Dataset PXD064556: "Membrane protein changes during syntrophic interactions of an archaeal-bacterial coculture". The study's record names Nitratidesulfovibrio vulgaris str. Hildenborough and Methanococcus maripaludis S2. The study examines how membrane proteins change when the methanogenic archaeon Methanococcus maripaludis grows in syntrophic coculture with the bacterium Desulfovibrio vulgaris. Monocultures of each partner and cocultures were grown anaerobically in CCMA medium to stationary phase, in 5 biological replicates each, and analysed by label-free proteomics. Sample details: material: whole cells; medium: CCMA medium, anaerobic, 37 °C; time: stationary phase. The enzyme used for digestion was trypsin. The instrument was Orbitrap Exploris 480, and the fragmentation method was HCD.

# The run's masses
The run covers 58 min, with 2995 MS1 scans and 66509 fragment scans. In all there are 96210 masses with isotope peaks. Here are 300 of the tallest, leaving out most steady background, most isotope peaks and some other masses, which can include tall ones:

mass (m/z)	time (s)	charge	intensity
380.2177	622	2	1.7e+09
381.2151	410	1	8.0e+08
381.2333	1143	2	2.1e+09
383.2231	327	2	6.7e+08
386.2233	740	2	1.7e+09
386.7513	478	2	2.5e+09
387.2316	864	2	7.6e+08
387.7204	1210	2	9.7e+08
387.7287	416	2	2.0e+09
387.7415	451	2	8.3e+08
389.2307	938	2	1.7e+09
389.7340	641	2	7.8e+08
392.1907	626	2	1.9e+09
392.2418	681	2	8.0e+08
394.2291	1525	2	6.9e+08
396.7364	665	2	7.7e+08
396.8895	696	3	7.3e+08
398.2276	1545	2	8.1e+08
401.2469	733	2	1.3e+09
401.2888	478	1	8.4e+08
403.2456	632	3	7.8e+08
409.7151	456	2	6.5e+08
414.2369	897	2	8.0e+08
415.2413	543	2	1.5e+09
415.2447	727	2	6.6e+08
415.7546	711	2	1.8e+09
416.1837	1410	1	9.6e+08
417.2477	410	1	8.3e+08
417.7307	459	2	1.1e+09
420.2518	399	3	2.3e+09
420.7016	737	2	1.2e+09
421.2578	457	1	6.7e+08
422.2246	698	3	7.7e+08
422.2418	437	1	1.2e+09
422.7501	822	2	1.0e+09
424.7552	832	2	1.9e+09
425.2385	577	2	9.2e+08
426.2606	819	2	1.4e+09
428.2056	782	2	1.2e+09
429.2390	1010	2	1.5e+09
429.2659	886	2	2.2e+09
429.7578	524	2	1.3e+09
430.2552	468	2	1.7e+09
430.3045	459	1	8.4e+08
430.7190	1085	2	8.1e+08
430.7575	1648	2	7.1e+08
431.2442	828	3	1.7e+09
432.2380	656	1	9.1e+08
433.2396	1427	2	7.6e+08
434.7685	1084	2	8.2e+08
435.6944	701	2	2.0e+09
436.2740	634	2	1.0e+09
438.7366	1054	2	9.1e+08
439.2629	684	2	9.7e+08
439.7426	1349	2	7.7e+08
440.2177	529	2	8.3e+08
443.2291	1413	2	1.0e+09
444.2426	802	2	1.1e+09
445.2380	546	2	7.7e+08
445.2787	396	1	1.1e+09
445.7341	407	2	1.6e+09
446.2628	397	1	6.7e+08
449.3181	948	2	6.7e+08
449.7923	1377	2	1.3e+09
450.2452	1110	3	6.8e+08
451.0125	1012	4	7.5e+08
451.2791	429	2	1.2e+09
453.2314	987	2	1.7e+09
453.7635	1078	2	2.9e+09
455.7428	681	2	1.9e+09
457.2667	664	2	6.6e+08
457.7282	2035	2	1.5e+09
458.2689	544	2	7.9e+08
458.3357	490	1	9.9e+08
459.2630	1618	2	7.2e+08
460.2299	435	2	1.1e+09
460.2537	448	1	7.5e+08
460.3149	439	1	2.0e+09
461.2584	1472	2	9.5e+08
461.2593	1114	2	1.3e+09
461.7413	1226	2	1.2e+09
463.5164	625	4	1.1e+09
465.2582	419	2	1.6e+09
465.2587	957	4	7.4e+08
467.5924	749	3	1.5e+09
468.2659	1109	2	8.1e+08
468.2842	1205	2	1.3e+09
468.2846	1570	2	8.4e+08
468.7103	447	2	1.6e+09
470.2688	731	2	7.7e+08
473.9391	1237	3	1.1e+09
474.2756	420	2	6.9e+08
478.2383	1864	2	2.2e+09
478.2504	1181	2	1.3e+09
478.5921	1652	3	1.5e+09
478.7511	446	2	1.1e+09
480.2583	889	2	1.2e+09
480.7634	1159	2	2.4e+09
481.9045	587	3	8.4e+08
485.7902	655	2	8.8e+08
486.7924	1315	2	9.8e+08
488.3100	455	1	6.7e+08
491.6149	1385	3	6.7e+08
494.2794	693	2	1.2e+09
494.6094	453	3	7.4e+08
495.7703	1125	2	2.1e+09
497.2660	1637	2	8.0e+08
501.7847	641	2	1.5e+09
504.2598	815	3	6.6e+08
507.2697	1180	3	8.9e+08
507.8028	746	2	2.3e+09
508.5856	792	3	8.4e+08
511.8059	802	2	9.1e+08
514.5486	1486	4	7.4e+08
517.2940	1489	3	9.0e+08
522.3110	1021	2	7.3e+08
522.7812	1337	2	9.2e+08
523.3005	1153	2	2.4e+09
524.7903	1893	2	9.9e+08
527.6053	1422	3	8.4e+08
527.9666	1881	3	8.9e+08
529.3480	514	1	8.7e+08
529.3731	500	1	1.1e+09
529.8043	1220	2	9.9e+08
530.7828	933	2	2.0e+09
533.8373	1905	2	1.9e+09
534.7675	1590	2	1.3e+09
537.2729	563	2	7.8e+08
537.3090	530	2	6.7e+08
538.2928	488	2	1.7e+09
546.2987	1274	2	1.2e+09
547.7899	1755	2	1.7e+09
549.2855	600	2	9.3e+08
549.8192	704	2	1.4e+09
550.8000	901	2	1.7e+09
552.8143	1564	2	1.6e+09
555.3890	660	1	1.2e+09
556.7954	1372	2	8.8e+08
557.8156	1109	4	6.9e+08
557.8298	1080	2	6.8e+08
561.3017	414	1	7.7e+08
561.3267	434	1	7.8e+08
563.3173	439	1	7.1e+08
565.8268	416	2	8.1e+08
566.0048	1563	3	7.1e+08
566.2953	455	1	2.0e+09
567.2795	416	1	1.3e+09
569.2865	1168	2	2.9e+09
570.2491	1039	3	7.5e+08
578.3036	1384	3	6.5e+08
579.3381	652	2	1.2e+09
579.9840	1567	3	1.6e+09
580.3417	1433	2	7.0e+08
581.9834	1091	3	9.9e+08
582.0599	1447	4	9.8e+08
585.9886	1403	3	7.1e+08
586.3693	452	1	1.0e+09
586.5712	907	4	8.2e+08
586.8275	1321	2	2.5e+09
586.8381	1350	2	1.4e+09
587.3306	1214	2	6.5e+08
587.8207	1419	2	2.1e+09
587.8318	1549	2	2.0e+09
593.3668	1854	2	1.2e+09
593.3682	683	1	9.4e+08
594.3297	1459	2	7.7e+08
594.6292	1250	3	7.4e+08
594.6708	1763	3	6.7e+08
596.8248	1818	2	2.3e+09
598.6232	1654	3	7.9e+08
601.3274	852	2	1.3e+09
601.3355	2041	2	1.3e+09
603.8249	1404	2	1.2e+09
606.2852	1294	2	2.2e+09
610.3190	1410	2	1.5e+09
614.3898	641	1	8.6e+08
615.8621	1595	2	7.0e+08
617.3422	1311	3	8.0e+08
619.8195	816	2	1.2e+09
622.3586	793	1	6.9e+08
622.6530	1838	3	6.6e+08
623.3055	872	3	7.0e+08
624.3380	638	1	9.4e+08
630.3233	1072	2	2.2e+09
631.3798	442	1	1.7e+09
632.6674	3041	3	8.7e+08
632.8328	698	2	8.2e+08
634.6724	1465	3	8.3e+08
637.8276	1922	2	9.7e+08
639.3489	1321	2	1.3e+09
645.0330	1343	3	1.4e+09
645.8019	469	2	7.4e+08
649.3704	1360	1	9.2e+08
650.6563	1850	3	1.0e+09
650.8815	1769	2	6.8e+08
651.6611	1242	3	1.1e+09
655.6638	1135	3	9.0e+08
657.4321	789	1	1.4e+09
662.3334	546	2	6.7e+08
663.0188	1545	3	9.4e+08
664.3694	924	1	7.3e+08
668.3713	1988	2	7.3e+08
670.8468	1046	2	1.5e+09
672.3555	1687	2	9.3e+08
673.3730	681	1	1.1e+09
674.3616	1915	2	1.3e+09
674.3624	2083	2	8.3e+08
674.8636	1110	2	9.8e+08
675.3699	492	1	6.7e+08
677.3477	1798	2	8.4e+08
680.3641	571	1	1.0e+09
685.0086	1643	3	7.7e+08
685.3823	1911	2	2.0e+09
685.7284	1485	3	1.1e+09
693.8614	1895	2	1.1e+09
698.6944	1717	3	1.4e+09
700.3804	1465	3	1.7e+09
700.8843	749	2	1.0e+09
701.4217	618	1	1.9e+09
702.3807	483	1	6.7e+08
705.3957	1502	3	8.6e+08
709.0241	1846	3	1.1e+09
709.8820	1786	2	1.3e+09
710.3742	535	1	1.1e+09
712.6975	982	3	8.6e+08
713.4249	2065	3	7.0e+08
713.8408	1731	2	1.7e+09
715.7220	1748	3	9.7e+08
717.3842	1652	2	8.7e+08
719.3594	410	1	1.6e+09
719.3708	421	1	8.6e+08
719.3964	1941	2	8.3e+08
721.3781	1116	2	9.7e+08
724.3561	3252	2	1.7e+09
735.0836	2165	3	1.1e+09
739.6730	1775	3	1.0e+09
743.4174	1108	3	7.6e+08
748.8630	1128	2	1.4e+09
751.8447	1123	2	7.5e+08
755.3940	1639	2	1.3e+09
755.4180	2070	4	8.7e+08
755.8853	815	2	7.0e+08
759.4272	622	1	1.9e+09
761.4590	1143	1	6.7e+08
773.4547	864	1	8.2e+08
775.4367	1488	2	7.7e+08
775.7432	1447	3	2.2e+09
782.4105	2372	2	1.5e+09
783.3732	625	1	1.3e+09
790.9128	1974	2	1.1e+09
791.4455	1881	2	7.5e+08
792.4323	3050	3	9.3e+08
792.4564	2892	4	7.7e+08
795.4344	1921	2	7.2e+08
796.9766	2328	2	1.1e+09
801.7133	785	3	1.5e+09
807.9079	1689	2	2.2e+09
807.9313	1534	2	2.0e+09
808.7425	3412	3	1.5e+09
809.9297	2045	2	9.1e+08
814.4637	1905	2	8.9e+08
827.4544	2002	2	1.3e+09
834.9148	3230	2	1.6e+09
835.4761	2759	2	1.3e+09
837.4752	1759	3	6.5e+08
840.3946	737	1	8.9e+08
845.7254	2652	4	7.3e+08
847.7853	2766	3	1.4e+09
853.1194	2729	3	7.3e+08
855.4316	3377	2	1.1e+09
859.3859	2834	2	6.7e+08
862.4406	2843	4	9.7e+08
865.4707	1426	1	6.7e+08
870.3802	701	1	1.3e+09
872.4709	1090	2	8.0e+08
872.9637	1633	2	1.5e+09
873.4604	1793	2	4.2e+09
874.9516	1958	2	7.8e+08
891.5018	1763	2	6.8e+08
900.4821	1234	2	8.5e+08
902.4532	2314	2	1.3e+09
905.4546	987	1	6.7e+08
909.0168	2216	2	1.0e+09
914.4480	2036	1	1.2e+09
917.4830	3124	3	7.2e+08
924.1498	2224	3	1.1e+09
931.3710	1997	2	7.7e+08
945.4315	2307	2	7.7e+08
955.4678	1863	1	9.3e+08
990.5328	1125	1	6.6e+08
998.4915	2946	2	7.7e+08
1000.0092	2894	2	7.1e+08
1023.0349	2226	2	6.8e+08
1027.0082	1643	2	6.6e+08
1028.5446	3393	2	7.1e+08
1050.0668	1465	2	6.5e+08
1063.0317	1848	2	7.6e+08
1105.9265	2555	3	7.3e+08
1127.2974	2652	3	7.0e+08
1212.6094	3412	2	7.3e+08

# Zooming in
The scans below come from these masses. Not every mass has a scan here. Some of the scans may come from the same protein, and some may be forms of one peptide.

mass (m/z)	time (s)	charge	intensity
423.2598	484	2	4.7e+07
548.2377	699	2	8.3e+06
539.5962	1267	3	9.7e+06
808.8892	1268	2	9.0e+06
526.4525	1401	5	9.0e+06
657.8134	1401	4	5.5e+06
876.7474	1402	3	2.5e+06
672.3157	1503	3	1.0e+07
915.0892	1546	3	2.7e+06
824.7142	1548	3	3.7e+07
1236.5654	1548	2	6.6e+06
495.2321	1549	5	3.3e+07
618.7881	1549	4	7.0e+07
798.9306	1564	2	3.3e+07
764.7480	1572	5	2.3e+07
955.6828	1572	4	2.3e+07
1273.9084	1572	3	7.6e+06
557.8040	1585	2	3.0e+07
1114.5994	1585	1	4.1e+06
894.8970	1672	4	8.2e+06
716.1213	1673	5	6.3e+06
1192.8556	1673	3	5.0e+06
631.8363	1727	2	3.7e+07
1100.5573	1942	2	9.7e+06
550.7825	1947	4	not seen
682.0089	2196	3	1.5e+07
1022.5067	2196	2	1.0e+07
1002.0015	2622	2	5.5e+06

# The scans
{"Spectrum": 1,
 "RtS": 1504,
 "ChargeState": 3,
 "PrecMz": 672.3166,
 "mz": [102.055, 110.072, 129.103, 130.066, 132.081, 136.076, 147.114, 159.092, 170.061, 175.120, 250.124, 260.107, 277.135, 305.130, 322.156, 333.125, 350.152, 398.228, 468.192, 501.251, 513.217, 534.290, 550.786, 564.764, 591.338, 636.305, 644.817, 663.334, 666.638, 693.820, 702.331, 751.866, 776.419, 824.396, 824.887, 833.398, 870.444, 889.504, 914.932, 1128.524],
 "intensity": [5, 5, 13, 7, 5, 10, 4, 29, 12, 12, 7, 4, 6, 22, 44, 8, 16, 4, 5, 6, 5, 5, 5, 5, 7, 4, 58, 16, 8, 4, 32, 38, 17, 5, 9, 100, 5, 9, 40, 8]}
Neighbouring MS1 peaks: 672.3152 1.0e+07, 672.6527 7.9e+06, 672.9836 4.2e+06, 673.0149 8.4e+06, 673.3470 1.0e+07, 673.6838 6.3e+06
Fragment annotation: 833.398 (y14++), 644.817 (y11++), 322.156 (a2), 914.932 (y15++), 751.866 (y13++), 702.331 (y12++), 159.092 (imm(W)), 350.152 (b2), 175.120 (y1), 136.076 (imm(Y)), 824.887 (y14-NH3++), 666.638 (precursor-NH3+++), 591.338 (y4), 501.251 (y8++), 102.055 (imm(E)), 550.786 (y9++), 110.072 (imm(H)), 824.396 (y14-H2O++), 513.217 (b3), 636.305 (y11-NH3++), 693.820 (y12-NH3++)
Putative IDs: {"WYYVDGMVHGSEPYRR": "99%"}
Source protein: SEC-C motif domain protein (DVU_0242, Q72FH1, Nitratidesulfovibrio vulgaris)
Probably mixed in: LGVKDQNDEELLEQATSK, 3+, precursor 673.01. Ions: 147.114 (y1), 534.290 (y5), 663.334 (y6), 776.419 (y7), 889.504 (y8), 1128.524 (b10)

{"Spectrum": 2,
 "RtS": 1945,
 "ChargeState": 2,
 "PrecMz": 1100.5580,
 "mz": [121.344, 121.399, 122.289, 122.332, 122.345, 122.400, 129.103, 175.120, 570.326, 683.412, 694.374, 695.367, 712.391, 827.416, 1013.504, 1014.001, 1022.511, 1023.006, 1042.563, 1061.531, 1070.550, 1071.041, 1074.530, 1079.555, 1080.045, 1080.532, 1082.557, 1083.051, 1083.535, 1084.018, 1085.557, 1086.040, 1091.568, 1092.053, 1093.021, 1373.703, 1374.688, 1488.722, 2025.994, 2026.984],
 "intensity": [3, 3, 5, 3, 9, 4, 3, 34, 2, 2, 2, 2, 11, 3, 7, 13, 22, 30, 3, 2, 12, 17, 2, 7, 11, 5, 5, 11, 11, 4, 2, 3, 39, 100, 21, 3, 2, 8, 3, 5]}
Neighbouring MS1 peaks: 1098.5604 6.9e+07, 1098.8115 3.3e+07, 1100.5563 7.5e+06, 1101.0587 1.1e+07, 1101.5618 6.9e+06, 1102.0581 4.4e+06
Fragment annotation: 1092.053 (precursor-NH3++), 175.120 (y1), 1014.001 (b17++ 13C), 1070.550 (b10-H2O), 712.391 (y5), 1488.722 (b13), 1013.504 (b17++), 2026.984 (b17 13C), 827.416 (y6), 1373.703 (b12), 2025.994 (b17), 694.374 (y5-H2O), 695.367 (y5-NH3)
Putative IDs: {"YMLGGVPQELREDSFFRR": "60%"}
Source protein: SEC-C motif domain protein (DVU_0242, Q72FH1, Nitratidesulfovibrio vulgaris), if the peptide is right

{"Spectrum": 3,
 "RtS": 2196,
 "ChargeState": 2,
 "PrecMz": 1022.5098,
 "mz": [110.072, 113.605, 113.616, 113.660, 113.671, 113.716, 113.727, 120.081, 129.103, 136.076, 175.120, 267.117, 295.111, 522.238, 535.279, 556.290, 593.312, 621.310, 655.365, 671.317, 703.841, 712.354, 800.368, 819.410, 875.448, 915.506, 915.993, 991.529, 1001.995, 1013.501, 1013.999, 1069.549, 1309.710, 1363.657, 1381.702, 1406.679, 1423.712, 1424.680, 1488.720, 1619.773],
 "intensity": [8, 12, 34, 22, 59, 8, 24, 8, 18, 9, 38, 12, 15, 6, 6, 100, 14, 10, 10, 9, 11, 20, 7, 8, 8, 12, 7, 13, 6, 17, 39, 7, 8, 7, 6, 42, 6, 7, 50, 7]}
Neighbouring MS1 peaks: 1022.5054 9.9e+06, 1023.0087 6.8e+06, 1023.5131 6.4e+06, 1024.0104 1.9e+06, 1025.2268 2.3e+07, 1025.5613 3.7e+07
Fragment annotation: 556.290 (y4), 1488.720 (b13), 1406.679 (y11-NH3), 1013.999 (precursor-NH3++), 175.120 (y1), 712.354 (y11++), 1013.501 (precursor-H2O++), 295.111 (b2), 593.312 (a6), 267.117 (a2), 703.841 (y11-NH3++), 621.310 (b6), 136.076 (imm(Y)), 671.317 (y5), 875.448 (y15++), 120.081 (imm(F)), 1069.549 (y8), 1619.773 (y14-NH3), 800.368 (y6), 522.238 (b5), 1423.712 (y11), 535.279 (y8++)
Putative IDs: {"YMLGGVPQELREDSFFR": "99%"}
Source protein: SEC-C motif domain protein (DVU_0242, Q72FH1, Nitratidesulfovibrio vulgaris)

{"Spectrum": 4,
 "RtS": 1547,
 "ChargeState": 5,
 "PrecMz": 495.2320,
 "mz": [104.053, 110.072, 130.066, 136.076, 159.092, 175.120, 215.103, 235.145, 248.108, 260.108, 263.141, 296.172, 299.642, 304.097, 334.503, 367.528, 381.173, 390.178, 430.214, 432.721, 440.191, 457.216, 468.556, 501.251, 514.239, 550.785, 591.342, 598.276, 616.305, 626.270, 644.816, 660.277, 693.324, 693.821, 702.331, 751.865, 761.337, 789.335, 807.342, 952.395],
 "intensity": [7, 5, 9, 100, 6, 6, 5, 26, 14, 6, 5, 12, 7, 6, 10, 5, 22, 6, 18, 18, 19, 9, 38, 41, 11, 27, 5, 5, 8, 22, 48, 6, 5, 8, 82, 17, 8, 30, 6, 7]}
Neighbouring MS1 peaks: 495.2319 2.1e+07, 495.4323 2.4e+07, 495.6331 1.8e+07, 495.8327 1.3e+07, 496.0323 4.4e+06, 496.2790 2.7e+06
Compared with scan 1, this peptide measures about 457.20 Da heavier. The peaks in common include that scan's y1, y4, y8++, y9++, y11++, y12++ and y13++. Shifted by that mass: that scan's b2 to 807.342 (b6 here).
Fragment annotation: 136.076 (imm(Y)), 702.331 (y12++), 644.816 (y11++), 501.251 (y8++), 468.556 (y12+++), 789.335 (b6-H2O), 550.785 (y9++), 235.145 (int YV-CO), 626.270 (b5-H2O), 440.191 (b4-H2O), 430.214 (y11+++), 432.721 (y7++), 751.865 (y13++), 296.172 (y4++), 334.503 (y8+++), 616.305 (y10++), 693.821 (y12-NH3++), 952.395 (b7-H2O), 104.053 (imm(M)), 304.097 (int DGM), 175.120 (y1), 159.092 (imm(W)), 807.342 (b6), 367.528 (y9+++), 215.103 (int VD), 693.324 (y12-H2O++), 591.342 (y4), 110.072 (imm(H)), 263.141 (int YV)
Putative IDs: {"EGDRWYYVDGMVHGSEPYRR": "99%"}
Source protein: SEC-C motif domain protein (DVU_0242, Q72FH1, Nitratidesulfovibrio vulgaris)

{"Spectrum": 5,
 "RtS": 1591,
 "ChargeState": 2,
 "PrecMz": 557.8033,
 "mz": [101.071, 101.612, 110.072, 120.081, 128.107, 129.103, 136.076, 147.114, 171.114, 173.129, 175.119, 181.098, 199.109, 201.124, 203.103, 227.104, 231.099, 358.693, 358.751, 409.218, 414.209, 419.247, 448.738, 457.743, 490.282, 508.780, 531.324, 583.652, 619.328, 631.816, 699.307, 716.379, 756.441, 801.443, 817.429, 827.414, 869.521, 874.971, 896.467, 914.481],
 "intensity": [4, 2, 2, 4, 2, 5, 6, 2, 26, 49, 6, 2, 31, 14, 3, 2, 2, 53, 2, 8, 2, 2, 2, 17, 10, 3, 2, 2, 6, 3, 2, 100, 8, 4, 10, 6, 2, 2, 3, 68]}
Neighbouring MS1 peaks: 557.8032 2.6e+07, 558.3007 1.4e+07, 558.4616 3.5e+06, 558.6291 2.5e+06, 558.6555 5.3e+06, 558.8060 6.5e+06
Fragment annotation: 716.379 (y6), 914.481 (y8), 358.693 (y6++), 173.129 (a2), 199.109 (int PT), 171.114 (int PT-CO), 457.743 (y8++), 201.124 (b2), 817.429 (y7), 490.282 (y4), 409.218 (y7++), 619.328 (y5), 175.119 (y1), 896.467 (y8-H2O), 227.104 (int PE), 448.738 (y8-H2O++), 181.098 (int PT-H2O), 419.247 (y3)
Putative IDs: {"TVPTPEALMR": "99%"}
Source protein: SEC-C motif domain protein (DVU_0242, Q72FH1, Nitratidesulfovibrio vulgaris)

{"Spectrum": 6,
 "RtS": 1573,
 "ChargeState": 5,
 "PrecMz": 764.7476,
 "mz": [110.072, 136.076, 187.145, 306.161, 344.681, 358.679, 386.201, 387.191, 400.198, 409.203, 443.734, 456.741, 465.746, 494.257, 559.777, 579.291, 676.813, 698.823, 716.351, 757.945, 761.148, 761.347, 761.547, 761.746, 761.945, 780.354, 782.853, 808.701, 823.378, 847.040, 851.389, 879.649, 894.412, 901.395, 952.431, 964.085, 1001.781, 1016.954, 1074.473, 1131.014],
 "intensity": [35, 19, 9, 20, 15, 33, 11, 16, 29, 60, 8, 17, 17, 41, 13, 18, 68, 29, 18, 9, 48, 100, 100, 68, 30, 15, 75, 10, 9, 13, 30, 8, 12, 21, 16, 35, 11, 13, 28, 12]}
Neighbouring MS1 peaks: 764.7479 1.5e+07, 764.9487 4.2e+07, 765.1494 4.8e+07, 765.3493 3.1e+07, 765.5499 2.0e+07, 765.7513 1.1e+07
Fragment annotation: 761.547 (precursor-NH3^5 13C), 761.347 (precursor-NH3^5), 782.853 (y13++), 761.746 (precursor-NH3^5 13C2), 676.813 (y11++), 409.203 (b7++), 761.148 (precursor-H2O^5), 494.257 (b9++), 110.072 (imm(H)), 964.085 (y24+++), 358.679 (b6++), 761.945 (precursor-NH3^5 13C3), 851.389 (y7), 698.823 (b12++), 400.198 (b7-H2O++), 1074.473 (y18++), 901.395 (y22+++), 306.161 (y2), 136.076 (imm(Y)), 716.351 (b6), 579.291 (b5), 465.746 (b8++), 456.741 (b8-H2O++), 952.431 (y16++), 780.354 (b13++), 559.777 (b10++), 1016.954 (y17++), 847.040 (y21+++), 1131.014 (y19++), 894.412 (b15++), 1001.781 (y25+++), 808.701 (y20+++), 823.378 (b21+++)
Putative IDs: {"SRYTAHTLGMYDYLDETTHPDTREDVSTEEMR": "99%"}
Source protein: SEC-C motif domain protein (DVU_0242, Q72FH1, Nitratidesulfovibrio vulgaris)

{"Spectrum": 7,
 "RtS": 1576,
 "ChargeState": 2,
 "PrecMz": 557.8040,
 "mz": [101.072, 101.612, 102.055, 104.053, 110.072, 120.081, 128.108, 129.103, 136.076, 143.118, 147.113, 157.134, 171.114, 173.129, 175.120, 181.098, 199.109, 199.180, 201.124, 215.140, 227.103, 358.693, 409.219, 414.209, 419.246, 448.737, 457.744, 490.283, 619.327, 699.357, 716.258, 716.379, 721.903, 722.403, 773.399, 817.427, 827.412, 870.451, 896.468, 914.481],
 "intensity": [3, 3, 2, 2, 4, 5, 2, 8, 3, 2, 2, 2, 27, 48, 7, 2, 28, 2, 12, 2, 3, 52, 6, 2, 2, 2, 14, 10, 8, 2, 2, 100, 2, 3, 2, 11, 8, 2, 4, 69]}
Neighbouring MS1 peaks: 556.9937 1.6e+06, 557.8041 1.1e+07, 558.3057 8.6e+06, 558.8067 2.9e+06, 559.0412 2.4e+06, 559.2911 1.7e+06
The same precursor as scan 5 and at about the same time. Shared peaks include scan 5's y4, y5, y6, y6++, y7, y7++, y8 and y8++.
Fragment annotation: 716.379 (y6), 914.481 (y8), 358.693 (y6++), 173.129 (a2), 199.109 (int PT), 171.114 (int PT-CO), 457.744 (y8++), 201.124 (b2), 817.427 (y7), 490.283 (y4), 619.327 (y5), 175.120 (y1), 409.219 (y7++), 896.468 (y8-H2O), 227.103 (int PE), 699.357 (y6-NH3), 419.246 (y3), 102.055 (imm(E)), 181.098 (int PT-H2O), 104.053 (imm(M)), 448.737 (y8-H2O++)
Putative IDs: {"TVPTPEALMR": "99%"}
Source protein: SEC-C motif domain protein (DVU_0242, Q72FH1, Nitratidesulfovibrio vulgaris)

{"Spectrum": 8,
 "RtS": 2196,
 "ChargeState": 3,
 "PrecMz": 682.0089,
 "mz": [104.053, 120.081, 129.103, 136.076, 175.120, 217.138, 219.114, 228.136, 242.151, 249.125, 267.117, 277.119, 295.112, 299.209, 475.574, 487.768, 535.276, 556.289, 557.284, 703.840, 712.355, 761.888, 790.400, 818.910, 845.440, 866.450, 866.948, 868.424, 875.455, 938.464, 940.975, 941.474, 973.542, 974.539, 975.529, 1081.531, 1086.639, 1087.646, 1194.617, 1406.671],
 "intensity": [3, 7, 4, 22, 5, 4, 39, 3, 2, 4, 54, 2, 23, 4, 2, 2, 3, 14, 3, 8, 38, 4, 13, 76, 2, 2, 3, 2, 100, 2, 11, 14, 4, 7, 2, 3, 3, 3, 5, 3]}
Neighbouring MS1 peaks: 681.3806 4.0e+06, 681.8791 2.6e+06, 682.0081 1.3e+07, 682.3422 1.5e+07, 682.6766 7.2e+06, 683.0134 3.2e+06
The same neutral mass as scan 3, in a different charge state and at about the same time. Recurring here: scan 3's b2, y1, y4, y8++, y11++ and y15++.
Fragment annotation: 875.455 (y15++), 818.910 (y14++), 267.117 (a2), 712.355 (y11++), 295.112 (b2), 136.076 (imm(Y)), 556.289 (y4), 941.474 (y16++ 13C), 790.400 (y13++), 940.975 (y16++), 703.840 (y11-NH3++), 120.081 (imm(F)), 175.120 (y1), 761.888 (y12++), 535.276 (y8++), 866.948 (y15-NH3++), 228.136 (int LGG), 1406.671 (y11-NH3), 104.053 (imm(M)), 866.450 (y15-H2O++)
Putative IDs: {"YMLGGVPQELREDSFFR": "99%"}
Source protein: SEC-C motif domain protein (DVU_0242, Q72FH1, Nitratidesulfovibrio vulgaris)

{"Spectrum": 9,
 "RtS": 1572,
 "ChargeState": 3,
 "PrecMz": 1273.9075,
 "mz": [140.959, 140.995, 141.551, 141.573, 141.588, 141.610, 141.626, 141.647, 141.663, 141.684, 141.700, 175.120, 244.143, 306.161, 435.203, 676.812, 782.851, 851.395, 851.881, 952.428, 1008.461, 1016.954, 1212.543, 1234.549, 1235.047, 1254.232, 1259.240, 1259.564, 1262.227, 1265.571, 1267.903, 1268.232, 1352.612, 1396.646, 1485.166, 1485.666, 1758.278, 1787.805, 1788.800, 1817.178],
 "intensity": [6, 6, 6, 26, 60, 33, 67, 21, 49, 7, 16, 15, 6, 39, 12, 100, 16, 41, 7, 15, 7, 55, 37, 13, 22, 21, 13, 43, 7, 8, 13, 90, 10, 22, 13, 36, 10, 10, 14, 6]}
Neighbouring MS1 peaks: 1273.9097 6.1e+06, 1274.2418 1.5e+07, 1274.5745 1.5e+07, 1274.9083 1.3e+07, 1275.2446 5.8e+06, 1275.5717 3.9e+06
The same neutral mass as scan 6, at another charge and at about the same time. Shared peaks include that scan's y2, y7, y11++, y13++, y16++ and y17++.
Fragment annotation: 676.812 (y11++), 1268.232 (precursor-NH3+++), 1016.954 (y17++), 851.395 (y7), 306.161 (y2), 1212.543 (y20++), 1485.666 (b25++ 13C), 1396.646 (b12), 1235.047 (b21++ 13C), 782.851 (y13++), 952.428 (y16++), 175.120 (y1), 1788.800 (y30++), 1485.166 (b25++), 1267.903 (precursor-H2O+++), 1234.549 (b21++), 435.203 (y3), 1787.805 (b15), 1352.612 (y11), 244.143 (b2)
Putative IDs: {"SRYTAHTLGMYDYLDETTHPDTREDVSTEEMR": "90%"}
Source protein: SEC-C motif domain protein (DVU_0242, Q72FH1, Nitratidesulfovibrio vulgaris)

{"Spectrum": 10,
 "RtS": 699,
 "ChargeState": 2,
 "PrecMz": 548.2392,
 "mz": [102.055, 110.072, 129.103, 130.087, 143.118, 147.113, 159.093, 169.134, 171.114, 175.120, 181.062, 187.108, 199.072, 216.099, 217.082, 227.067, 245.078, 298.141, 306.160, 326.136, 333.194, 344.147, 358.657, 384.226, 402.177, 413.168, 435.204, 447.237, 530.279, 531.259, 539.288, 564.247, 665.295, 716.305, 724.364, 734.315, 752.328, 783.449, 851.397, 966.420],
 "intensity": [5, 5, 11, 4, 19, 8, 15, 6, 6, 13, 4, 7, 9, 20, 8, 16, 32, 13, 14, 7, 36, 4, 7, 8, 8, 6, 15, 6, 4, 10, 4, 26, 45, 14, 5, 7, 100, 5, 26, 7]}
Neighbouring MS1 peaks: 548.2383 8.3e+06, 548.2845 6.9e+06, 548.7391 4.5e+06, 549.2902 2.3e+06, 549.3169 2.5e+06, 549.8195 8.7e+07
Compared with scan 9, the neutral mass is about 2724.24 Da lighter. Shared peaks include scan 9's y1, y2, y3 and y7.
Fragment annotation: 752.328 (y6), 665.295 (y5), 245.078 (b2), 564.247 (y4), 851.397 (y7), 227.067 (b2-H2O), 435.204 (y3), 306.160 (y2), 175.120 (y1), 217.082 (a2), 734.315 (y6-H2O), 187.108 (int VS), 966.420 (y8), 326.136 (b3-H2O), 413.168 (b4-H2O), 102.055 (a1), 344.147 (b3)
Putative IDs: {"EDVSTEEMR": "99%"}
Source protein: SEC-C motif domain protein (DVU_0242, Q72FH1, Nitratidesulfovibrio vulgaris)

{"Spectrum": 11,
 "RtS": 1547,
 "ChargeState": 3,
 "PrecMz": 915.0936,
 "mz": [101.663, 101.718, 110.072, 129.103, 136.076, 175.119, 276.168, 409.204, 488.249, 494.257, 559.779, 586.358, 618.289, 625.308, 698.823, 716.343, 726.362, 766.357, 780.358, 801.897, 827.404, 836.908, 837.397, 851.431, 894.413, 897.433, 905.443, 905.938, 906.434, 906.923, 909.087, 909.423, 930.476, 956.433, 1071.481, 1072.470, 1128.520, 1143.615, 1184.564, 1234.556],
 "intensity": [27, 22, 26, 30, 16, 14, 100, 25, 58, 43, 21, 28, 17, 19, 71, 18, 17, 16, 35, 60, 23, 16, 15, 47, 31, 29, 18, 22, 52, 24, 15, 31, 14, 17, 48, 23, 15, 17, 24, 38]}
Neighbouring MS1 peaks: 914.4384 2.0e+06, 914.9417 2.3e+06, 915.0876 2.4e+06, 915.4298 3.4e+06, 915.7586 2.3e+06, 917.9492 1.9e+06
Compared with scan 9, this peptide measures about 1076.44 Da lighter. Recurring here: scan 9's b21++ and y1. Moved by the same mass: that scan's y11 to 276.168 (y2 here).
Fragment annotation: 276.168 (y2), 698.823 (b12++), 488.249 (y4), 1071.481 (y9), 494.257 (b9++), 1234.556 (b21++), 780.358 (b13++), 909.423 (precursor-NH3+++), 894.413 (b15++), 110.072 (imm(H)), 409.204 (b7++), 1184.564 (y10), 827.404 (y7), 559.779 (b10++), 625.308 (y5), 716.343 (b6), 726.362 (y6), 836.908 (b14++), 136.076 (imm(Y)), 1128.520 (b19++), 909.087 (precursor-H2O+++), 175.119 (y1), 930.476 (b8)
Putative IDs: {"SRYTAHTLGMYDYLDETTHPDTR": "99%"}
Source protein: SEC-C motif domain protein (DVU_0242, Q72FH1, Nitratidesulfovibrio vulgaris)

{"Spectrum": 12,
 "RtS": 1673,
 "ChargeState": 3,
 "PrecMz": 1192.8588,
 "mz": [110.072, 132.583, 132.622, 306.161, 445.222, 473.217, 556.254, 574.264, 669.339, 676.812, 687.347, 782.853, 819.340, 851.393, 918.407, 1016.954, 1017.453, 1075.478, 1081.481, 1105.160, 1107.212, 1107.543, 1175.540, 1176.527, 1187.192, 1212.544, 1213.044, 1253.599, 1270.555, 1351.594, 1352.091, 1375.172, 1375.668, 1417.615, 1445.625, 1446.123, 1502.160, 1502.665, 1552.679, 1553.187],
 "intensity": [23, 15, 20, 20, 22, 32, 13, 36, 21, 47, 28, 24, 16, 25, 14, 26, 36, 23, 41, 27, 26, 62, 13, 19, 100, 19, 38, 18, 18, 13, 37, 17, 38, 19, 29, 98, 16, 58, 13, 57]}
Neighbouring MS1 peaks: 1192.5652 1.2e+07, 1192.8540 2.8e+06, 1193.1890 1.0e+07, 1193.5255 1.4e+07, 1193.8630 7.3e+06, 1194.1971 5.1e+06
Compared with scan 9, the neutral mass is about 243.15 Da lighter. Recurring here: that scan's y2, y7, y11++, y13++, y17++ and y20++.
Fragment annotation: 1187.192 (precursor-NH3+++), 676.812 (y11++), 1213.044 (y20++ 13C), 1352.091 (y22++ 13C), 574.264 (b5), 1017.453 (y17++ 13C), 473.217 (b4), 1445.625 (y24++), 687.347 (b6), 1016.954 (y17++), 851.393 (y7), 782.853 (y13++), 110.072 (imm(H)), 445.222 (a4), 669.339 (b6-H2O), 306.161 (y2), 1212.544 (y20++), 1502.160 (y25++), 1552.679 (y26++), 556.254 (b5-H2O), 1351.594 (y22++)
Putative IDs: {"YTAHTLGMYDYLDETTHPDTREDVSTEEMR": "90%"}
Source protein: SEC-C motif domain protein (DVU_0242, Q72FH1, Nitratidesulfovibrio vulgaris)

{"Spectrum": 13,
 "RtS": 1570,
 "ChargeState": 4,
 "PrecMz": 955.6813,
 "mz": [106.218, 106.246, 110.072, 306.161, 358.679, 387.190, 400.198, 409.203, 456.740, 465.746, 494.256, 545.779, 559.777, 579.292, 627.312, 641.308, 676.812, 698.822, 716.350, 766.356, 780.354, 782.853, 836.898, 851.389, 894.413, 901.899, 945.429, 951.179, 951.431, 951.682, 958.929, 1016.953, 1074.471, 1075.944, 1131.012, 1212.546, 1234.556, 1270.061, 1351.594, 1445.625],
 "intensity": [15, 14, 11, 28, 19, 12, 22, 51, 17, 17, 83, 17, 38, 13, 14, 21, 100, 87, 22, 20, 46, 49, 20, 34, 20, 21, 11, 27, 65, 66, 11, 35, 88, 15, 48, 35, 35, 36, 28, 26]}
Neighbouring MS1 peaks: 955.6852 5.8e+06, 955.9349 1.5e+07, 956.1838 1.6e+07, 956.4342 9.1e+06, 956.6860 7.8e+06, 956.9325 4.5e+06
The same neutral mass as scan 9, at another charge and at about the same time. The peaks in common include scan 9's b21++, y2, y7, y11++, y13++, y17++ and y20++.
Fragment annotation: 676.812 (y11++), 1074.471 (y18++), 698.822 (b12++), 494.256 (b9++), 951.682 (precursor-NH3++++ 13C), 951.431 (precursor-NH3++++), 409.203 (b7++), 782.853 (y13++), 1131.012 (y19++), 780.354 (b13++), 559.777 (b10++), 1270.061 (y21++), 1234.556 (b21++), 1016.953 (y17++), 1212.546 (y20++), 851.389 (y7), 306.161 (y2), 1351.594 (y22++), 951.179 (precursor-H2O++++), 1445.625 (y24++), 716.350 (b6), 400.198 (b7-H2O++), 901.899 (y15++), 641.308 (b11++), 836.898 (b14++), 894.413 (b15++), 358.679 (b6++), 465.746 (b8++), 456.740 (b8-H2O++), 579.292 (b5), 110.072 (imm(H)), 958.929 (b16++)
Putative IDs: {"SRYTAHTLGMYDYLDETTHPDTREDVSTEEMR": "99%"}
Source protein: SEC-C motif domain protein (DVU_0242, Q72FH1, Nitratidesulfovibrio vulgaris)

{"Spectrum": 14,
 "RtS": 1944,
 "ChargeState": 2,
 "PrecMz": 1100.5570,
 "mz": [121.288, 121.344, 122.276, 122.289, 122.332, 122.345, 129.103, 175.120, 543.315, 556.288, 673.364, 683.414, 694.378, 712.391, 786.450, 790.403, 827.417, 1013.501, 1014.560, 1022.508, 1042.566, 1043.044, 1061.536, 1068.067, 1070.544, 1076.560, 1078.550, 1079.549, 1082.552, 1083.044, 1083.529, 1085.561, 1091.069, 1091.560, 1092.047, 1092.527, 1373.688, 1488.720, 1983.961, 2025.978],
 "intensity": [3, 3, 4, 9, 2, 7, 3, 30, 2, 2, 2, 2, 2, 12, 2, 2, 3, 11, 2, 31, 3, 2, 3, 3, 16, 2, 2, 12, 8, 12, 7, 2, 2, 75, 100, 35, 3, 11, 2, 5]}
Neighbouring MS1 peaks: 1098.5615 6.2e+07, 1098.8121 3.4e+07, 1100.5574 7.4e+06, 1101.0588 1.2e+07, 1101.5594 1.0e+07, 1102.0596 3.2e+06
Compared with scan 3, the neutral mass is about 156.09 Da heavier. Shared peaks include that scan's b13 and y1. Shifted by that mass, divided by the ion's charge: that scan's y4 to 712.391 (y5 here), y5 to 827.417 (y6 here), y11++ to 790.403 (y12++ here).
Fragment annotation: 1092.047 (precursor-NH3++), 1091.560 (precursor-H2O++), 175.120 (y1), 1070.544 (b10-H2O), 712.391 (y5), 1013.501 (b17++), 1488.720 (b13), 2025.978 (b17), 827.417 (y6), 1373.688 (b12), 694.378 (y5-H2O), 790.403 (y12++)
Putative IDs: {"YMLGGVPQELREDSFFRR": "60%"}
Source protein: SEC-C motif domain protein (DVU_0242, Q72FH1, Nitratidesulfovibrio vulgaris), if the peptide is right
Probably mixed in: KVSEVGPDEMILDIGPATATR, 2+, precursor 1100.07. Ions: 543.315 (b5), 673.364 (y7), 786.450 (y8), 1014.560 (y10)

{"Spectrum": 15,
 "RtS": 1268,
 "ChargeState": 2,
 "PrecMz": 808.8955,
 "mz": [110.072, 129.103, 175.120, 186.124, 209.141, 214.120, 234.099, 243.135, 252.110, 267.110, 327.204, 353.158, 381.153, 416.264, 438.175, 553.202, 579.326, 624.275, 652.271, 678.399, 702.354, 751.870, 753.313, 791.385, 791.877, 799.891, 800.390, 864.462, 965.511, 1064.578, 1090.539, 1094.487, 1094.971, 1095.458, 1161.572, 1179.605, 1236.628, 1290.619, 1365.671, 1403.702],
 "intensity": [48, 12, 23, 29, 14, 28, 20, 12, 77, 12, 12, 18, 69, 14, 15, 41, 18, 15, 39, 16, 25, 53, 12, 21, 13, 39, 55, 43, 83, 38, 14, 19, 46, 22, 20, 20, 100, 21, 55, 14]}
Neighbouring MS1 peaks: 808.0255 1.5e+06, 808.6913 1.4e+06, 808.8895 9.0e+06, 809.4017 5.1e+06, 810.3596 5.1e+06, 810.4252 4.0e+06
Fragment annotation: 1236.628 (y12), 965.511 (y9), 252.110 (b3), 381.153 (b4), 800.390 (precursor-H2O++ 13C), 1365.671 (y13), 751.870 (y14++), 110.072 (imm(H)), 864.462 (y8), 553.202 (b6), 652.271 (b7), 799.891 (precursor-H2O++), 1064.578 (y10), 175.120 (y1), 1179.605 (y11), 234.099 (b3-H2O), 353.158 (a4), 579.326 (y5), 678.399 (y6), 438.175 (b5), 624.275 (a7), 753.313 (b8), 267.110 (int HE)
Putative IDs: {"GGHEGDVTGEVSFVAR": "99%"}
Source protein: SEC-C motif domain protein (DVU_0242, Q72FH1, Nitratidesulfovibrio vulgaris)
Probably mixed in: NVLEANDKMADQLR, 2+, precursor 808.91. Ions: 214.120 (b2), 327.204 (b3), 416.264 (y3), 1090.539 (y9), 1161.572 (y10), 1290.619 (y11), 1403.702 (y12)

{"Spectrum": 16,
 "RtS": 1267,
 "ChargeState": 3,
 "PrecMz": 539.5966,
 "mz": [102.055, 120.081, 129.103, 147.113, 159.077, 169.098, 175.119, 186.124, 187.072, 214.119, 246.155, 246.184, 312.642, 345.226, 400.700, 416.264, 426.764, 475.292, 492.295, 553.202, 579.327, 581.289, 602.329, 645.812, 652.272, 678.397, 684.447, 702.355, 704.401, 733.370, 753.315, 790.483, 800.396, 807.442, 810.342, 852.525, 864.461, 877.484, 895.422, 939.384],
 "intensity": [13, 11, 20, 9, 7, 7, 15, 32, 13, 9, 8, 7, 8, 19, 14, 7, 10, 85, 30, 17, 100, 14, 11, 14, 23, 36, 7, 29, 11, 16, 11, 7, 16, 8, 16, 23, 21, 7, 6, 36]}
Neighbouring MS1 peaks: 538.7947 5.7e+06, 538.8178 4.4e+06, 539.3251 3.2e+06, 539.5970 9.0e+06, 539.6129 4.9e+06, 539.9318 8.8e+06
The same neutral mass as scan 15, at another charge and at about the same time. The peaks in common include scan 15's b6, b7, b8, y1, y5, y6 and y8.
Fragment annotation: 579.327 (y5), 939.384 (b10), 678.397 (y6), 492.295 (y4), 652.272 (b7), 864.461 (y8), 345.226 (y3), 553.202 (b6), 810.342 (b9), 175.119 (y1), 102.055 (imm(E)), 187.072 (int EG), 120.081 (imm(F)), 753.315 (b8), 807.442 (y7), 246.155 (y2), 159.077 (int TG)
Putative IDs: {"GGHEGDVTGEVSFVAR": "99%"}
Source protein: SEC-C motif domain protein (DVU_0242, Q72FH1, Nitratidesulfovibrio vulgaris)

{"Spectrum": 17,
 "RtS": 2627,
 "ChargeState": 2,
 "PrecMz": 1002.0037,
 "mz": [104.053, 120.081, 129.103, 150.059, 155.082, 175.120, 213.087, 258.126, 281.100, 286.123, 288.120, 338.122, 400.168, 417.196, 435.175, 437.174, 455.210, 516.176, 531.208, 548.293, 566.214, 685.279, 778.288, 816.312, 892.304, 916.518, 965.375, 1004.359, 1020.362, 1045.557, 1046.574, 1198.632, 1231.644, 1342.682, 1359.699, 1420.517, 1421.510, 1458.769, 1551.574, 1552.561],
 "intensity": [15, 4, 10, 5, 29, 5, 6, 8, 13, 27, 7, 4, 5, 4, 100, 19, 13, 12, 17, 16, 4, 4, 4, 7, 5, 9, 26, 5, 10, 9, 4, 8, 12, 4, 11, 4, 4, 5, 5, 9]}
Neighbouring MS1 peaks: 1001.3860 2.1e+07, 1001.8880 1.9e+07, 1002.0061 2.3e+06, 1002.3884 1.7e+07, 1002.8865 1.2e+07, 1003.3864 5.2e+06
Fragment annotation: 1231.644 (y10), 1359.699 (y11), 1045.557 (y9), 916.518 (y8), 258.126 (b2), 175.120 (y1), 1458.769 (y12), 1342.682 (y11-NH3)
Putative IDs: {"AWSEAVQWEGLEVLETR": "90%"}
Source protein: SEC-C motif domain protein (DVU_0242, Q72FH1, Nitratidesulfovibrio vulgaris)

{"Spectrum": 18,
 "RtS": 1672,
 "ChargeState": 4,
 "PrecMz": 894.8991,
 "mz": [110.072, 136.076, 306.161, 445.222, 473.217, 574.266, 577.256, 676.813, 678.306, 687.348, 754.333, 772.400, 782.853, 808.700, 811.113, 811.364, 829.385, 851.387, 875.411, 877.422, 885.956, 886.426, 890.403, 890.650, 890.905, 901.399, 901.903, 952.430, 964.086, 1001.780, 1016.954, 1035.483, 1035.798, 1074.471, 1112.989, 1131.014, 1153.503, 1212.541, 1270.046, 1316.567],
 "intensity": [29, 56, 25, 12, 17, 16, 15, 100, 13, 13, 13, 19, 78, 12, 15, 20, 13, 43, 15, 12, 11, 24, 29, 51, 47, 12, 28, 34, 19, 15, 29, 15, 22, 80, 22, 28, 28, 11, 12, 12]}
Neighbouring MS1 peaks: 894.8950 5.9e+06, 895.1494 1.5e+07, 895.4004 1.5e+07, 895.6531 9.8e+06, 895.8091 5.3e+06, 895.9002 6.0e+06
The same neutral mass as scan 12, at another charge and at about the same time. Recurring here: that scan's b5, b6, y2, y7, y11++, y13++, y17++ and y20++.
Fragment annotation: 676.813 (y11++), 1074.471 (y18++), 782.853 (y13++), 136.076 (imm(Y)), 890.650 (precursor-NH3++++), 890.905 (precursor-NH3++++ 13C), 851.387 (y7), 952.430 (y16++), 110.072 (imm(H)), 890.403 (precursor-H2O++++), 1016.954 (y17++), 1131.014 (y19++), 1153.503 (b10), 901.903 (y15++), 306.161 (y2), 1112.989 (b19++), 811.364 (y27++++ 13C), 964.086 (y24+++), 473.217 (b4), 574.266 (b5), 875.411 (b8), 1001.780 (y25+++), 577.256 (b10++), 811.113 (y27++++), 687.348 (b6), 754.333 (y19+++), 678.306 (y17+++), 445.222 (a4), 901.399 (y22+++), 1270.046 (y21++), 1316.567 (b11), 808.700 (y20+++), 1212.541 (y20++)
Putative IDs: {"YTAHTLGMYDYLDETTHPDTREDVSTEEMR": "99%"}
Source protein: SEC-C motif domain protein (DVU_0242, Q72FH1, Nitratidesulfovibrio vulgaris)

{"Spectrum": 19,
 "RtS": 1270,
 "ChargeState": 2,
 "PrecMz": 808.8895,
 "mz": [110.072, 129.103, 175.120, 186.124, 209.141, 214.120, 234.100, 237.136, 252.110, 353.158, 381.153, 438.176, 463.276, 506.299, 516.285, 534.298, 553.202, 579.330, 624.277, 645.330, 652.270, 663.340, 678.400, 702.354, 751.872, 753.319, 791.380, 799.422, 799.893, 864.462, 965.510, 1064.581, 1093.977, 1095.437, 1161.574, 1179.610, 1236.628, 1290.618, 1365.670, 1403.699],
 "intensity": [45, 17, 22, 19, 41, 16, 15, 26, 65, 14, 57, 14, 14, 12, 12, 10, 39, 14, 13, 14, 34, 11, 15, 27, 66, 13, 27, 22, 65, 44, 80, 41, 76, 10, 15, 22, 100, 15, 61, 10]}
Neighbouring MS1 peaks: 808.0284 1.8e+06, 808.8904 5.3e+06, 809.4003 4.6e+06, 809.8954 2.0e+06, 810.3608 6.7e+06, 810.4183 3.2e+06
The same neutral mass as scan 16, at another charge and at about the same time. The peaks in common include scan 16's b6, b7, b8, y1, y5, y6 and y8.
Fragment annotation: 1236.628 (y12), 965.510 (y9), 751.872 (y14++), 799.893 (precursor-H2O++), 252.110 (b3), 1365.670 (y13), 381.153 (b4), 110.072 (imm(H)), 864.462 (y8), 1064.581 (y10), 553.202 (b6), 652.270 (b7), 175.120 (y1), 1179.610 (y11), 678.400 (y6), 234.100 (b3-H2O), 353.158 (a4), 579.330 (y5), 438.176 (b5), 753.319 (b8), 624.277 (a7)
Putative IDs: {"GGHEGDVTGEVSFVAR": "99%"}
Source protein: SEC-C motif domain protein (DVU_0242, Q72FH1, Nitratidesulfovibrio vulgaris)

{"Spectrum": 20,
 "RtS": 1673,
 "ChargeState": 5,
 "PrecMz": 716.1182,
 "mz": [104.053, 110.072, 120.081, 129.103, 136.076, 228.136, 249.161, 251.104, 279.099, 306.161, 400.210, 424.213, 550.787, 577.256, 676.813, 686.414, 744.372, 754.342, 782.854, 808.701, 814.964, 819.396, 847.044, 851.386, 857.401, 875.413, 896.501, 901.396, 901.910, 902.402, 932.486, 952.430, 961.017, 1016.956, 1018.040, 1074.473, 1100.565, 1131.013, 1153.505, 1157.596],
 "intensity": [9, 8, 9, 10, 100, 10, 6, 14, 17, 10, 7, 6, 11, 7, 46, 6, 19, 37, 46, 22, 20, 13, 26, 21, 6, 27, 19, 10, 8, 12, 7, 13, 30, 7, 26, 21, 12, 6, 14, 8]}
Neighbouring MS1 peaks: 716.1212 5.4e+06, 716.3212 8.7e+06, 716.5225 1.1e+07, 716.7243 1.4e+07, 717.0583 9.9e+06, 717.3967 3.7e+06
Same neutral mass as scan 12, at another charge and at about the same time. The peaks in common include that scan's y2, y11++, y13++ and y17++.
Fragment annotation: 136.076 (imm(Y)), 782.854 (y13++), 676.813 (y11++), 754.342 (y19+++), 875.413 (b8), 847.044 (y21+++), 808.701 (y20+++), 1074.473 (y18++), 744.372 (b7), 279.099 (int YD), 1153.505 (b10), 251.104 (int YD-CO), 952.430 (y16++), 306.161 (y2), 901.396 (y22+++), 104.053 (imm(M)), 901.910 (y15++), 110.072 (imm(H)), 577.256 (b10++), 1016.956 (y17++), 1131.013 (y19++), 857.401 (b8-H2O)
Putative IDs: {"YTAHTLGMYDYLDETTHPDTREDVSTEEMR": "90%"}
Source protein: SEC-C motif domain protein (DVU_0242, Q72FH1, Nitratidesulfovibrio vulgaris)

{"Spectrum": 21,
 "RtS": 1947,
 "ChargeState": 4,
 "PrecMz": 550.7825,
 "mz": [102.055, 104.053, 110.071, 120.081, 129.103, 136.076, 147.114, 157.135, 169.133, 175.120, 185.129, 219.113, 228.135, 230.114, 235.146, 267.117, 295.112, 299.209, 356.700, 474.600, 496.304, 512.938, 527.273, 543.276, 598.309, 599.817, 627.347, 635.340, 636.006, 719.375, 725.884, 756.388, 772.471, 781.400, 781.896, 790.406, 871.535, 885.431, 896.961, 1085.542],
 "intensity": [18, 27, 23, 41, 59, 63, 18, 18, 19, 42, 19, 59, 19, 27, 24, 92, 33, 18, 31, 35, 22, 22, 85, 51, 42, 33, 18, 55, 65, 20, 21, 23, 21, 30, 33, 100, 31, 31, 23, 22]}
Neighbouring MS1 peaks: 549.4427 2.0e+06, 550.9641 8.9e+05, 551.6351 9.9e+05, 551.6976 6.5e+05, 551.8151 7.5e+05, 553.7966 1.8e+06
Against scan 3, this peptide measures about 156.10 Da heavier. Shared peaks include scan 3's b2 and y1. Shifted by that mass, divided by the ion's charge: that scan's y11++ to 790.406 (y12++ here).
Fragment annotation: 790.406 (y12++), 267.117 (a2), 527.273 (y12+++), 636.006 (y16+++), 136.076 (imm(Y)), 598.309 (y15+++), 175.120 (y1), 120.081 (imm(F)), 295.112 (b2), 781.896 (y12-NH3++), 356.700 (y5++), 781.400 (y12-H2O++), 104.053 (imm(M)), 896.961 (y15++), 228.135 (int LGG), 102.055 (imm(E))
Putative IDs: {"YMLGGVPQELREDSFFRR": "90%"}
Source protein: SEC-C motif domain protein (DVU_0242, Q72FH1, Nitratidesulfovibrio vulgaris)

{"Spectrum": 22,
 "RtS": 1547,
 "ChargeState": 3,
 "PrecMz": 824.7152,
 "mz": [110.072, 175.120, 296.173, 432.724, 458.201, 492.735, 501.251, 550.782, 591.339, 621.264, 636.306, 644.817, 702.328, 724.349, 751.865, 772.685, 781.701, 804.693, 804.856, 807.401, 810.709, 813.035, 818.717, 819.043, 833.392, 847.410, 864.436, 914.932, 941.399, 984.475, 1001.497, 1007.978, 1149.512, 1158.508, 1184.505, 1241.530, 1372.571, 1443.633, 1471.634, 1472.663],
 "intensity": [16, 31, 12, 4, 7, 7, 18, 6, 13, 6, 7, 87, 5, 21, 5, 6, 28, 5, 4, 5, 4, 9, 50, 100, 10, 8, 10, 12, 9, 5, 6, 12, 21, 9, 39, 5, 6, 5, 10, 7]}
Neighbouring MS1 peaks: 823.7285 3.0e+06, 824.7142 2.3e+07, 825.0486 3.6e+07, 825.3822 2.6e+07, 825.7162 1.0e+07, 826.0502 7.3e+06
The same neutral mass as scan 4, in a different charge state and at about the same time. Shared peaks include that scan's y4, y4++, y7++, y8++, y9++, y11++, y12++ and y13++.
Fragment annotation: 819.043 (precursor-NH3+++), 644.817 (y11++), 818.717 (precursor-H2O+++), 1184.505 (b9), 175.120 (y1), 781.701 (y19+++), 724.349 (y17+++), 1149.512 (b19++), 501.251 (y8++), 110.072 (imm(H)), 591.339 (y4), 1007.978 (y16++), 914.932 (y15++), 296.173 (y4++), 833.392 (y14++), 1471.634 (b12), 864.436 (y7), 941.399 (b16++), 847.410 (y7-NH3), 492.735 (y8-NH3++), 458.201 (b4), 636.306 (y11-NH3++), 621.264 (b10++), 550.782 (y9++), 1372.571 (b11), 1001.497 (y8), 702.328 (y12++), 984.475 (y8-NH3), 1241.530 (b10), 1443.633 (a12), 751.865 (y13++), 804.856 (b13++), 432.724 (y7++)
Putative IDs: {"EGDRWYYVDGMVHGSEPYRR": "99%"}
Source protein: SEC-C motif domain protein (DVU_0242, Q72FH1, Nitratidesulfovibrio vulgaris)

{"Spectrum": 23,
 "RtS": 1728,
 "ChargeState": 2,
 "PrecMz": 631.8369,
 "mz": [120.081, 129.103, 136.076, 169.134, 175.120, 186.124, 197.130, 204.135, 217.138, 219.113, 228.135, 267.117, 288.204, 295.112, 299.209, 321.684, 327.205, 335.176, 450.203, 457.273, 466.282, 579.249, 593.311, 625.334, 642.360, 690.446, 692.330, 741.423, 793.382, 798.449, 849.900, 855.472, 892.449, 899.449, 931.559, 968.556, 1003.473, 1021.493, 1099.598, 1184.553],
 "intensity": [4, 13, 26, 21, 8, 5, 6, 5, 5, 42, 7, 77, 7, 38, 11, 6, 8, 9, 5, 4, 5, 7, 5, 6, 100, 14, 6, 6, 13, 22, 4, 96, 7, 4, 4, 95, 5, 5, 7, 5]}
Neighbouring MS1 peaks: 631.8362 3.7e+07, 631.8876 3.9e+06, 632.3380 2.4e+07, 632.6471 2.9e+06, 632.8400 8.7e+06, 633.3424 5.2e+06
Compared with scan 8, this peptide measures about 781.35 Da lighter. The peaks in common include scan 8's b2 and y1. Moved by the same mass, divided by the ion's charge: scan 8's y11++ to 321.684 (y5++ here).
Fragment annotation: 642.360 (y5), 855.472 (y8), 968.556 (y9), 267.117 (a2), 295.112 (b2), 136.076 (imm(Y)), 798.449 (y7), 169.134 (int VP-CO), 175.120 (y1), 327.205 (int LGGV), 288.204 (y2), 228.135 (int LGG), 1099.598 (y10), 197.130 (int VP), 741.423 (y6), 321.684 (y5++), 625.334 (y5-NH3)
Putative IDs: {"YMLGGVPQELR": "99%"}
Source protein: SEC-C motif domain protein (DVU_0242, Q72FH1, Nitratidesulfovibrio vulgaris)

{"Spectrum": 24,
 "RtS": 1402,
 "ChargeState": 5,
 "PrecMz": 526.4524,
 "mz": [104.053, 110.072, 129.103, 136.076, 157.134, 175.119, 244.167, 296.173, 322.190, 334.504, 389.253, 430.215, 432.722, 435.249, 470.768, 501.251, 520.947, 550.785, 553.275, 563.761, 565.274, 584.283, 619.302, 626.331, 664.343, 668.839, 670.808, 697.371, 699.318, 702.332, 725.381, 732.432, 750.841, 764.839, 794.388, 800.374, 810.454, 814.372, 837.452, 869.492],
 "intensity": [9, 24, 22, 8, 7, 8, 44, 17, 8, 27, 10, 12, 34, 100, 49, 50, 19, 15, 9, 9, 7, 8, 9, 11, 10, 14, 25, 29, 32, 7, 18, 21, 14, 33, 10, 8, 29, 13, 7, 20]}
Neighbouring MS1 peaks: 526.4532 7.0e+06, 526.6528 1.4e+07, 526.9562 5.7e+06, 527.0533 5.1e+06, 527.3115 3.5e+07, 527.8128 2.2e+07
Compared with scan 22, the neutral mass is about 156.10 Da heavier. Recurring here: that scan's y1, y4++, y7++, y8++, y9++ and y12++. Shifted by that mass, divided by the ion's charge: scan 22's b10++ to 699.318 (b11++ here).
Fragment annotation: 501.251 (y8++), 432.722 (y7++), 764.839 (b12++), 699.318 (b11++), 334.504 (y8+++), 670.808 (b10++), 110.072 (imm(H)), 296.173 (y4++), 550.785 (y9++), 814.372 (b13++), 430.215 (y11+++), 104.053 (imm(M)), 563.761 (b8++), 136.076 (imm(Y)), 175.119 (y1), 702.332 (y12++)
Putative IDs: {"REGDRWYYVDGMVHGSEPYRR": "99%"}
Source protein: SEC-C motif domain protein (DVU_0242, Q72FH1, Nitratidesulfovibrio vulgaris)
Probably mixed in: IAHDFLLPK, 2+, precursor 527.31. Ions: 244.167 (y2), 322.190 (b3), 584.283 (b5), 697.371 (b6), 732.432 (y6), 810.454 (b7), 869.492 (y7)

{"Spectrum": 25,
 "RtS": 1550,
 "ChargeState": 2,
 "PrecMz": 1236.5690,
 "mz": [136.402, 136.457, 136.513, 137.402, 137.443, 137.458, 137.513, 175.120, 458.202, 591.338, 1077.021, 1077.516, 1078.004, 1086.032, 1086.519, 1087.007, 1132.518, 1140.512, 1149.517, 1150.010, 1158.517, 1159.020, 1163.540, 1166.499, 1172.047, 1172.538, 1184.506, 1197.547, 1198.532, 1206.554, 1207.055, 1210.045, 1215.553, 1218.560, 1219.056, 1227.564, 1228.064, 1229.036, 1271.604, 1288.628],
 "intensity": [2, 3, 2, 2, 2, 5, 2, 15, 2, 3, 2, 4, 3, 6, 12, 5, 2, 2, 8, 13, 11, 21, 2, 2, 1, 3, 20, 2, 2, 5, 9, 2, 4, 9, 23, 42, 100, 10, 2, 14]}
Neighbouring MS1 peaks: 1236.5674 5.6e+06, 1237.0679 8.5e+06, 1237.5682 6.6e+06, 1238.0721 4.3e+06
Same neutral mass as scan 22, in a different charge state and at about the same time. Shared peaks include scan 22's b4, b9, b19++, y1 and y4.
Fragment annotation: 1228.064 (precursor-NH3++), 1227.564 (precursor-H2O++), 1184.506 (b9), 175.120 (y1), 1288.628 (y11), 1150.010 (b19++ 13C), 1149.517 (b19++), 1077.516 (y17-NH3++), 591.338 (y4), 1172.538 (y19++ 13C), 1077.021 (y17-H2O++), 1166.499 (b9-H2O), 1163.540 (y19-NH3++), 1140.512 (b19-H2O++), 458.202 (b4), 1271.604 (y11-NH3), 1172.047 (y19++)
Putative IDs: {"EGDRWYYVDGMVHGSEPYRR": "90%"}
Source protein: SEC-C motif domain protein (DVU_0242, Q72FH1, Nitratidesulfovibrio vulgaris)

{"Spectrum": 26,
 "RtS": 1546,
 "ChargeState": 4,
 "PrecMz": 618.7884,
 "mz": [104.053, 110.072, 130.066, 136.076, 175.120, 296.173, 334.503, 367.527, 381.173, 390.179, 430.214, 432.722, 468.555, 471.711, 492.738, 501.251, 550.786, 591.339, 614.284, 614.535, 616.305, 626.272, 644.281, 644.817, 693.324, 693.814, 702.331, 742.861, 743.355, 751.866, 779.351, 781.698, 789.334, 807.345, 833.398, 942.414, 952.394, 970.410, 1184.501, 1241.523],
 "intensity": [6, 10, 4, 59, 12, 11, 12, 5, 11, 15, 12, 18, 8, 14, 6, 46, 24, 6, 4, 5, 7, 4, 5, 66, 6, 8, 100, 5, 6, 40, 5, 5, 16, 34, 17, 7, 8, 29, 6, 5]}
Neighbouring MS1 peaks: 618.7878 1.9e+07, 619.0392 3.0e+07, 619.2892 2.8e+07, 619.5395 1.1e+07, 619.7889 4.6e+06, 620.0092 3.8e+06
The same neutral mass as scan 22, in a different charge state and at about the same time. The peaks in common include that scan's y7++, y8++, y9++, y11++, y12++, y13++, y14++ and y19+++.
Fragment annotation: 702.331 (y12++), 644.817 (y11++), 136.076 (imm(Y)), 501.251 (y8++), 751.866 (y13++), 807.345 (b6), 970.410 (b7), 550.786 (y9++), 432.722 (y7++), 833.398 (y14++), 789.334 (b6-H2O), 175.120 (y1), 334.503 (y8+++), 430.214 (y11+++), 296.173 (y4++), 110.072 (imm(H)), 693.814 (y12-NH3++), 952.394 (b7-H2O), 468.555 (y12+++), 616.305 (y10++), 942.414 (a7), 492.738 (y8-NH3++), 591.339 (y4), 743.355 (y13-NH3++), 693.324 (y12-H2O++), 1184.501 (b9), 104.053 (imm(M)), 614.535 (precursor-NH3++++), 644.281 (b5), 781.698 (y19+++), 367.527 (y9+++), 779.351 (a6), 742.861 (y13-H2O++), 1241.523 (b10), 614.284 (precursor-H2O++++), 626.272 (b5-H2O)
Putative IDs: {"EGDRWYYVDGMVHGSEPYRR": "99%"}
Source protein: SEC-C motif domain protein (DVU_0242, Q72FH1, Nitratidesulfovibrio vulgaris)

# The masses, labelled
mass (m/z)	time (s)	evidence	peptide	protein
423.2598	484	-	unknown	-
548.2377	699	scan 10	EDVSTEEMR	SEC-C motif domain protein (Q72FH1)
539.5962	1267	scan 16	GGHEGDVTGEVSFVAR	SEC-C motif domain protein (Q72FH1)
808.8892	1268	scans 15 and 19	GGHEGDVTGEVSFVAR	SEC-C motif domain protein (Q72FH1)
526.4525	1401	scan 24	REGDRWYYVDGMVHGSEPYRR	SEC-C motif domain protein (Q72FH1)
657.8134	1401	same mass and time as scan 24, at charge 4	REGDRWYYVDGMVHGSEPYRR	SEC-C motif domain protein (Q72FH1)
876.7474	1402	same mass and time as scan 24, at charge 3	REGDRWYYVDGMVHGSEPYRR	SEC-C motif domain protein (Q72FH1)
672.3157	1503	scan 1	WYYVDGMVHGSEPYRR	SEC-C motif domain protein (Q72FH1)
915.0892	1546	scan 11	SRYTAHTLGMYDYLDETTHPDTR	SEC-C motif domain protein (Q72FH1)
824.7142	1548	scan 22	EGDRWYYVDGMVHGSEPYRR	SEC-C motif domain protein (Q72FH1)
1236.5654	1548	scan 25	EGDRWYYVDGMVHGSEPYRR	SEC-C motif domain protein (Q72FH1)
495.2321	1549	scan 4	EGDRWYYVDGMVHGSEPYRR	SEC-C motif domain protein (Q72FH1)
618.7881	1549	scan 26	EGDRWYYVDGMVHGSEPYRR	SEC-C motif domain protein (Q72FH1)
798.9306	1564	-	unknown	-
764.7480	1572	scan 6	SRYTAHTLGMYDYLDETTHPDTREDVSTEEMR	SEC-C motif domain protein (Q72FH1)
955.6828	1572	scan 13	SRYTAHTLGMYDYLDETTHPDTREDVSTEEMR	SEC-C motif domain protein (Q72FH1)
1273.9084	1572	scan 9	SRYTAHTLGMYDYLDETTHPDTREDVSTEEMR	SEC-C motif domain protein (Q72FH1)
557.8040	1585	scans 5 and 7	TVPTPEALMR	SEC-C motif domain protein (Q72FH1)
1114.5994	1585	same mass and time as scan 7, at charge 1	TVPTPEALMR	SEC-C motif domain protein (Q72FH1)
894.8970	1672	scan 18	YTAHTLGMYDYLDETTHPDTREDVSTEEMR	SEC-C motif domain protein (Q72FH1)
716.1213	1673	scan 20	YTAHTLGMYDYLDETTHPDTREDVSTEEMR	SEC-C motif domain protein (Q72FH1)
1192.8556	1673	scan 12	YTAHTLGMYDYLDETTHPDTREDVSTEEMR	SEC-C motif domain protein (Q72FH1)
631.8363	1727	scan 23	YMLGGVPQELR	SEC-C motif domain protein (Q72FH1)
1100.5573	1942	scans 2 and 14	YMLGGVPQELREDSFFRR (uncertain)	SEC-C motif domain protein (Q72FH1), if the peptide is right
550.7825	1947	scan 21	YMLGGVPQELREDSFFRR	SEC-C motif domain protein (Q72FH1)
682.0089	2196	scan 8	YMLGGVPQELREDSFFR	SEC-C motif domain protein (Q72FH1)
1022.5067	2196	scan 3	YMLGGVPQELREDSFFR	SEC-C motif domain protein (Q72FH1)
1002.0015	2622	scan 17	AWSEAVQWEGLEVLETR	SEC-C motif domain protein (Q72FH1)

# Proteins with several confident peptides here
- Scans 1, 3, 4, 5, 6, 7, 8, 9, 10, 11, 12, 13, 15, 16, 17, 18, 19, 20, 21, 22, 23, 24, 25 and 26: 13 peptides of SEC-C motif domain protein (DVU_0242, Q72FH1, Nitratidesulfovibrio vulgaris). These scans cover residues 25-137 of its 162 residues. Scans 2 and 14 may belong here too.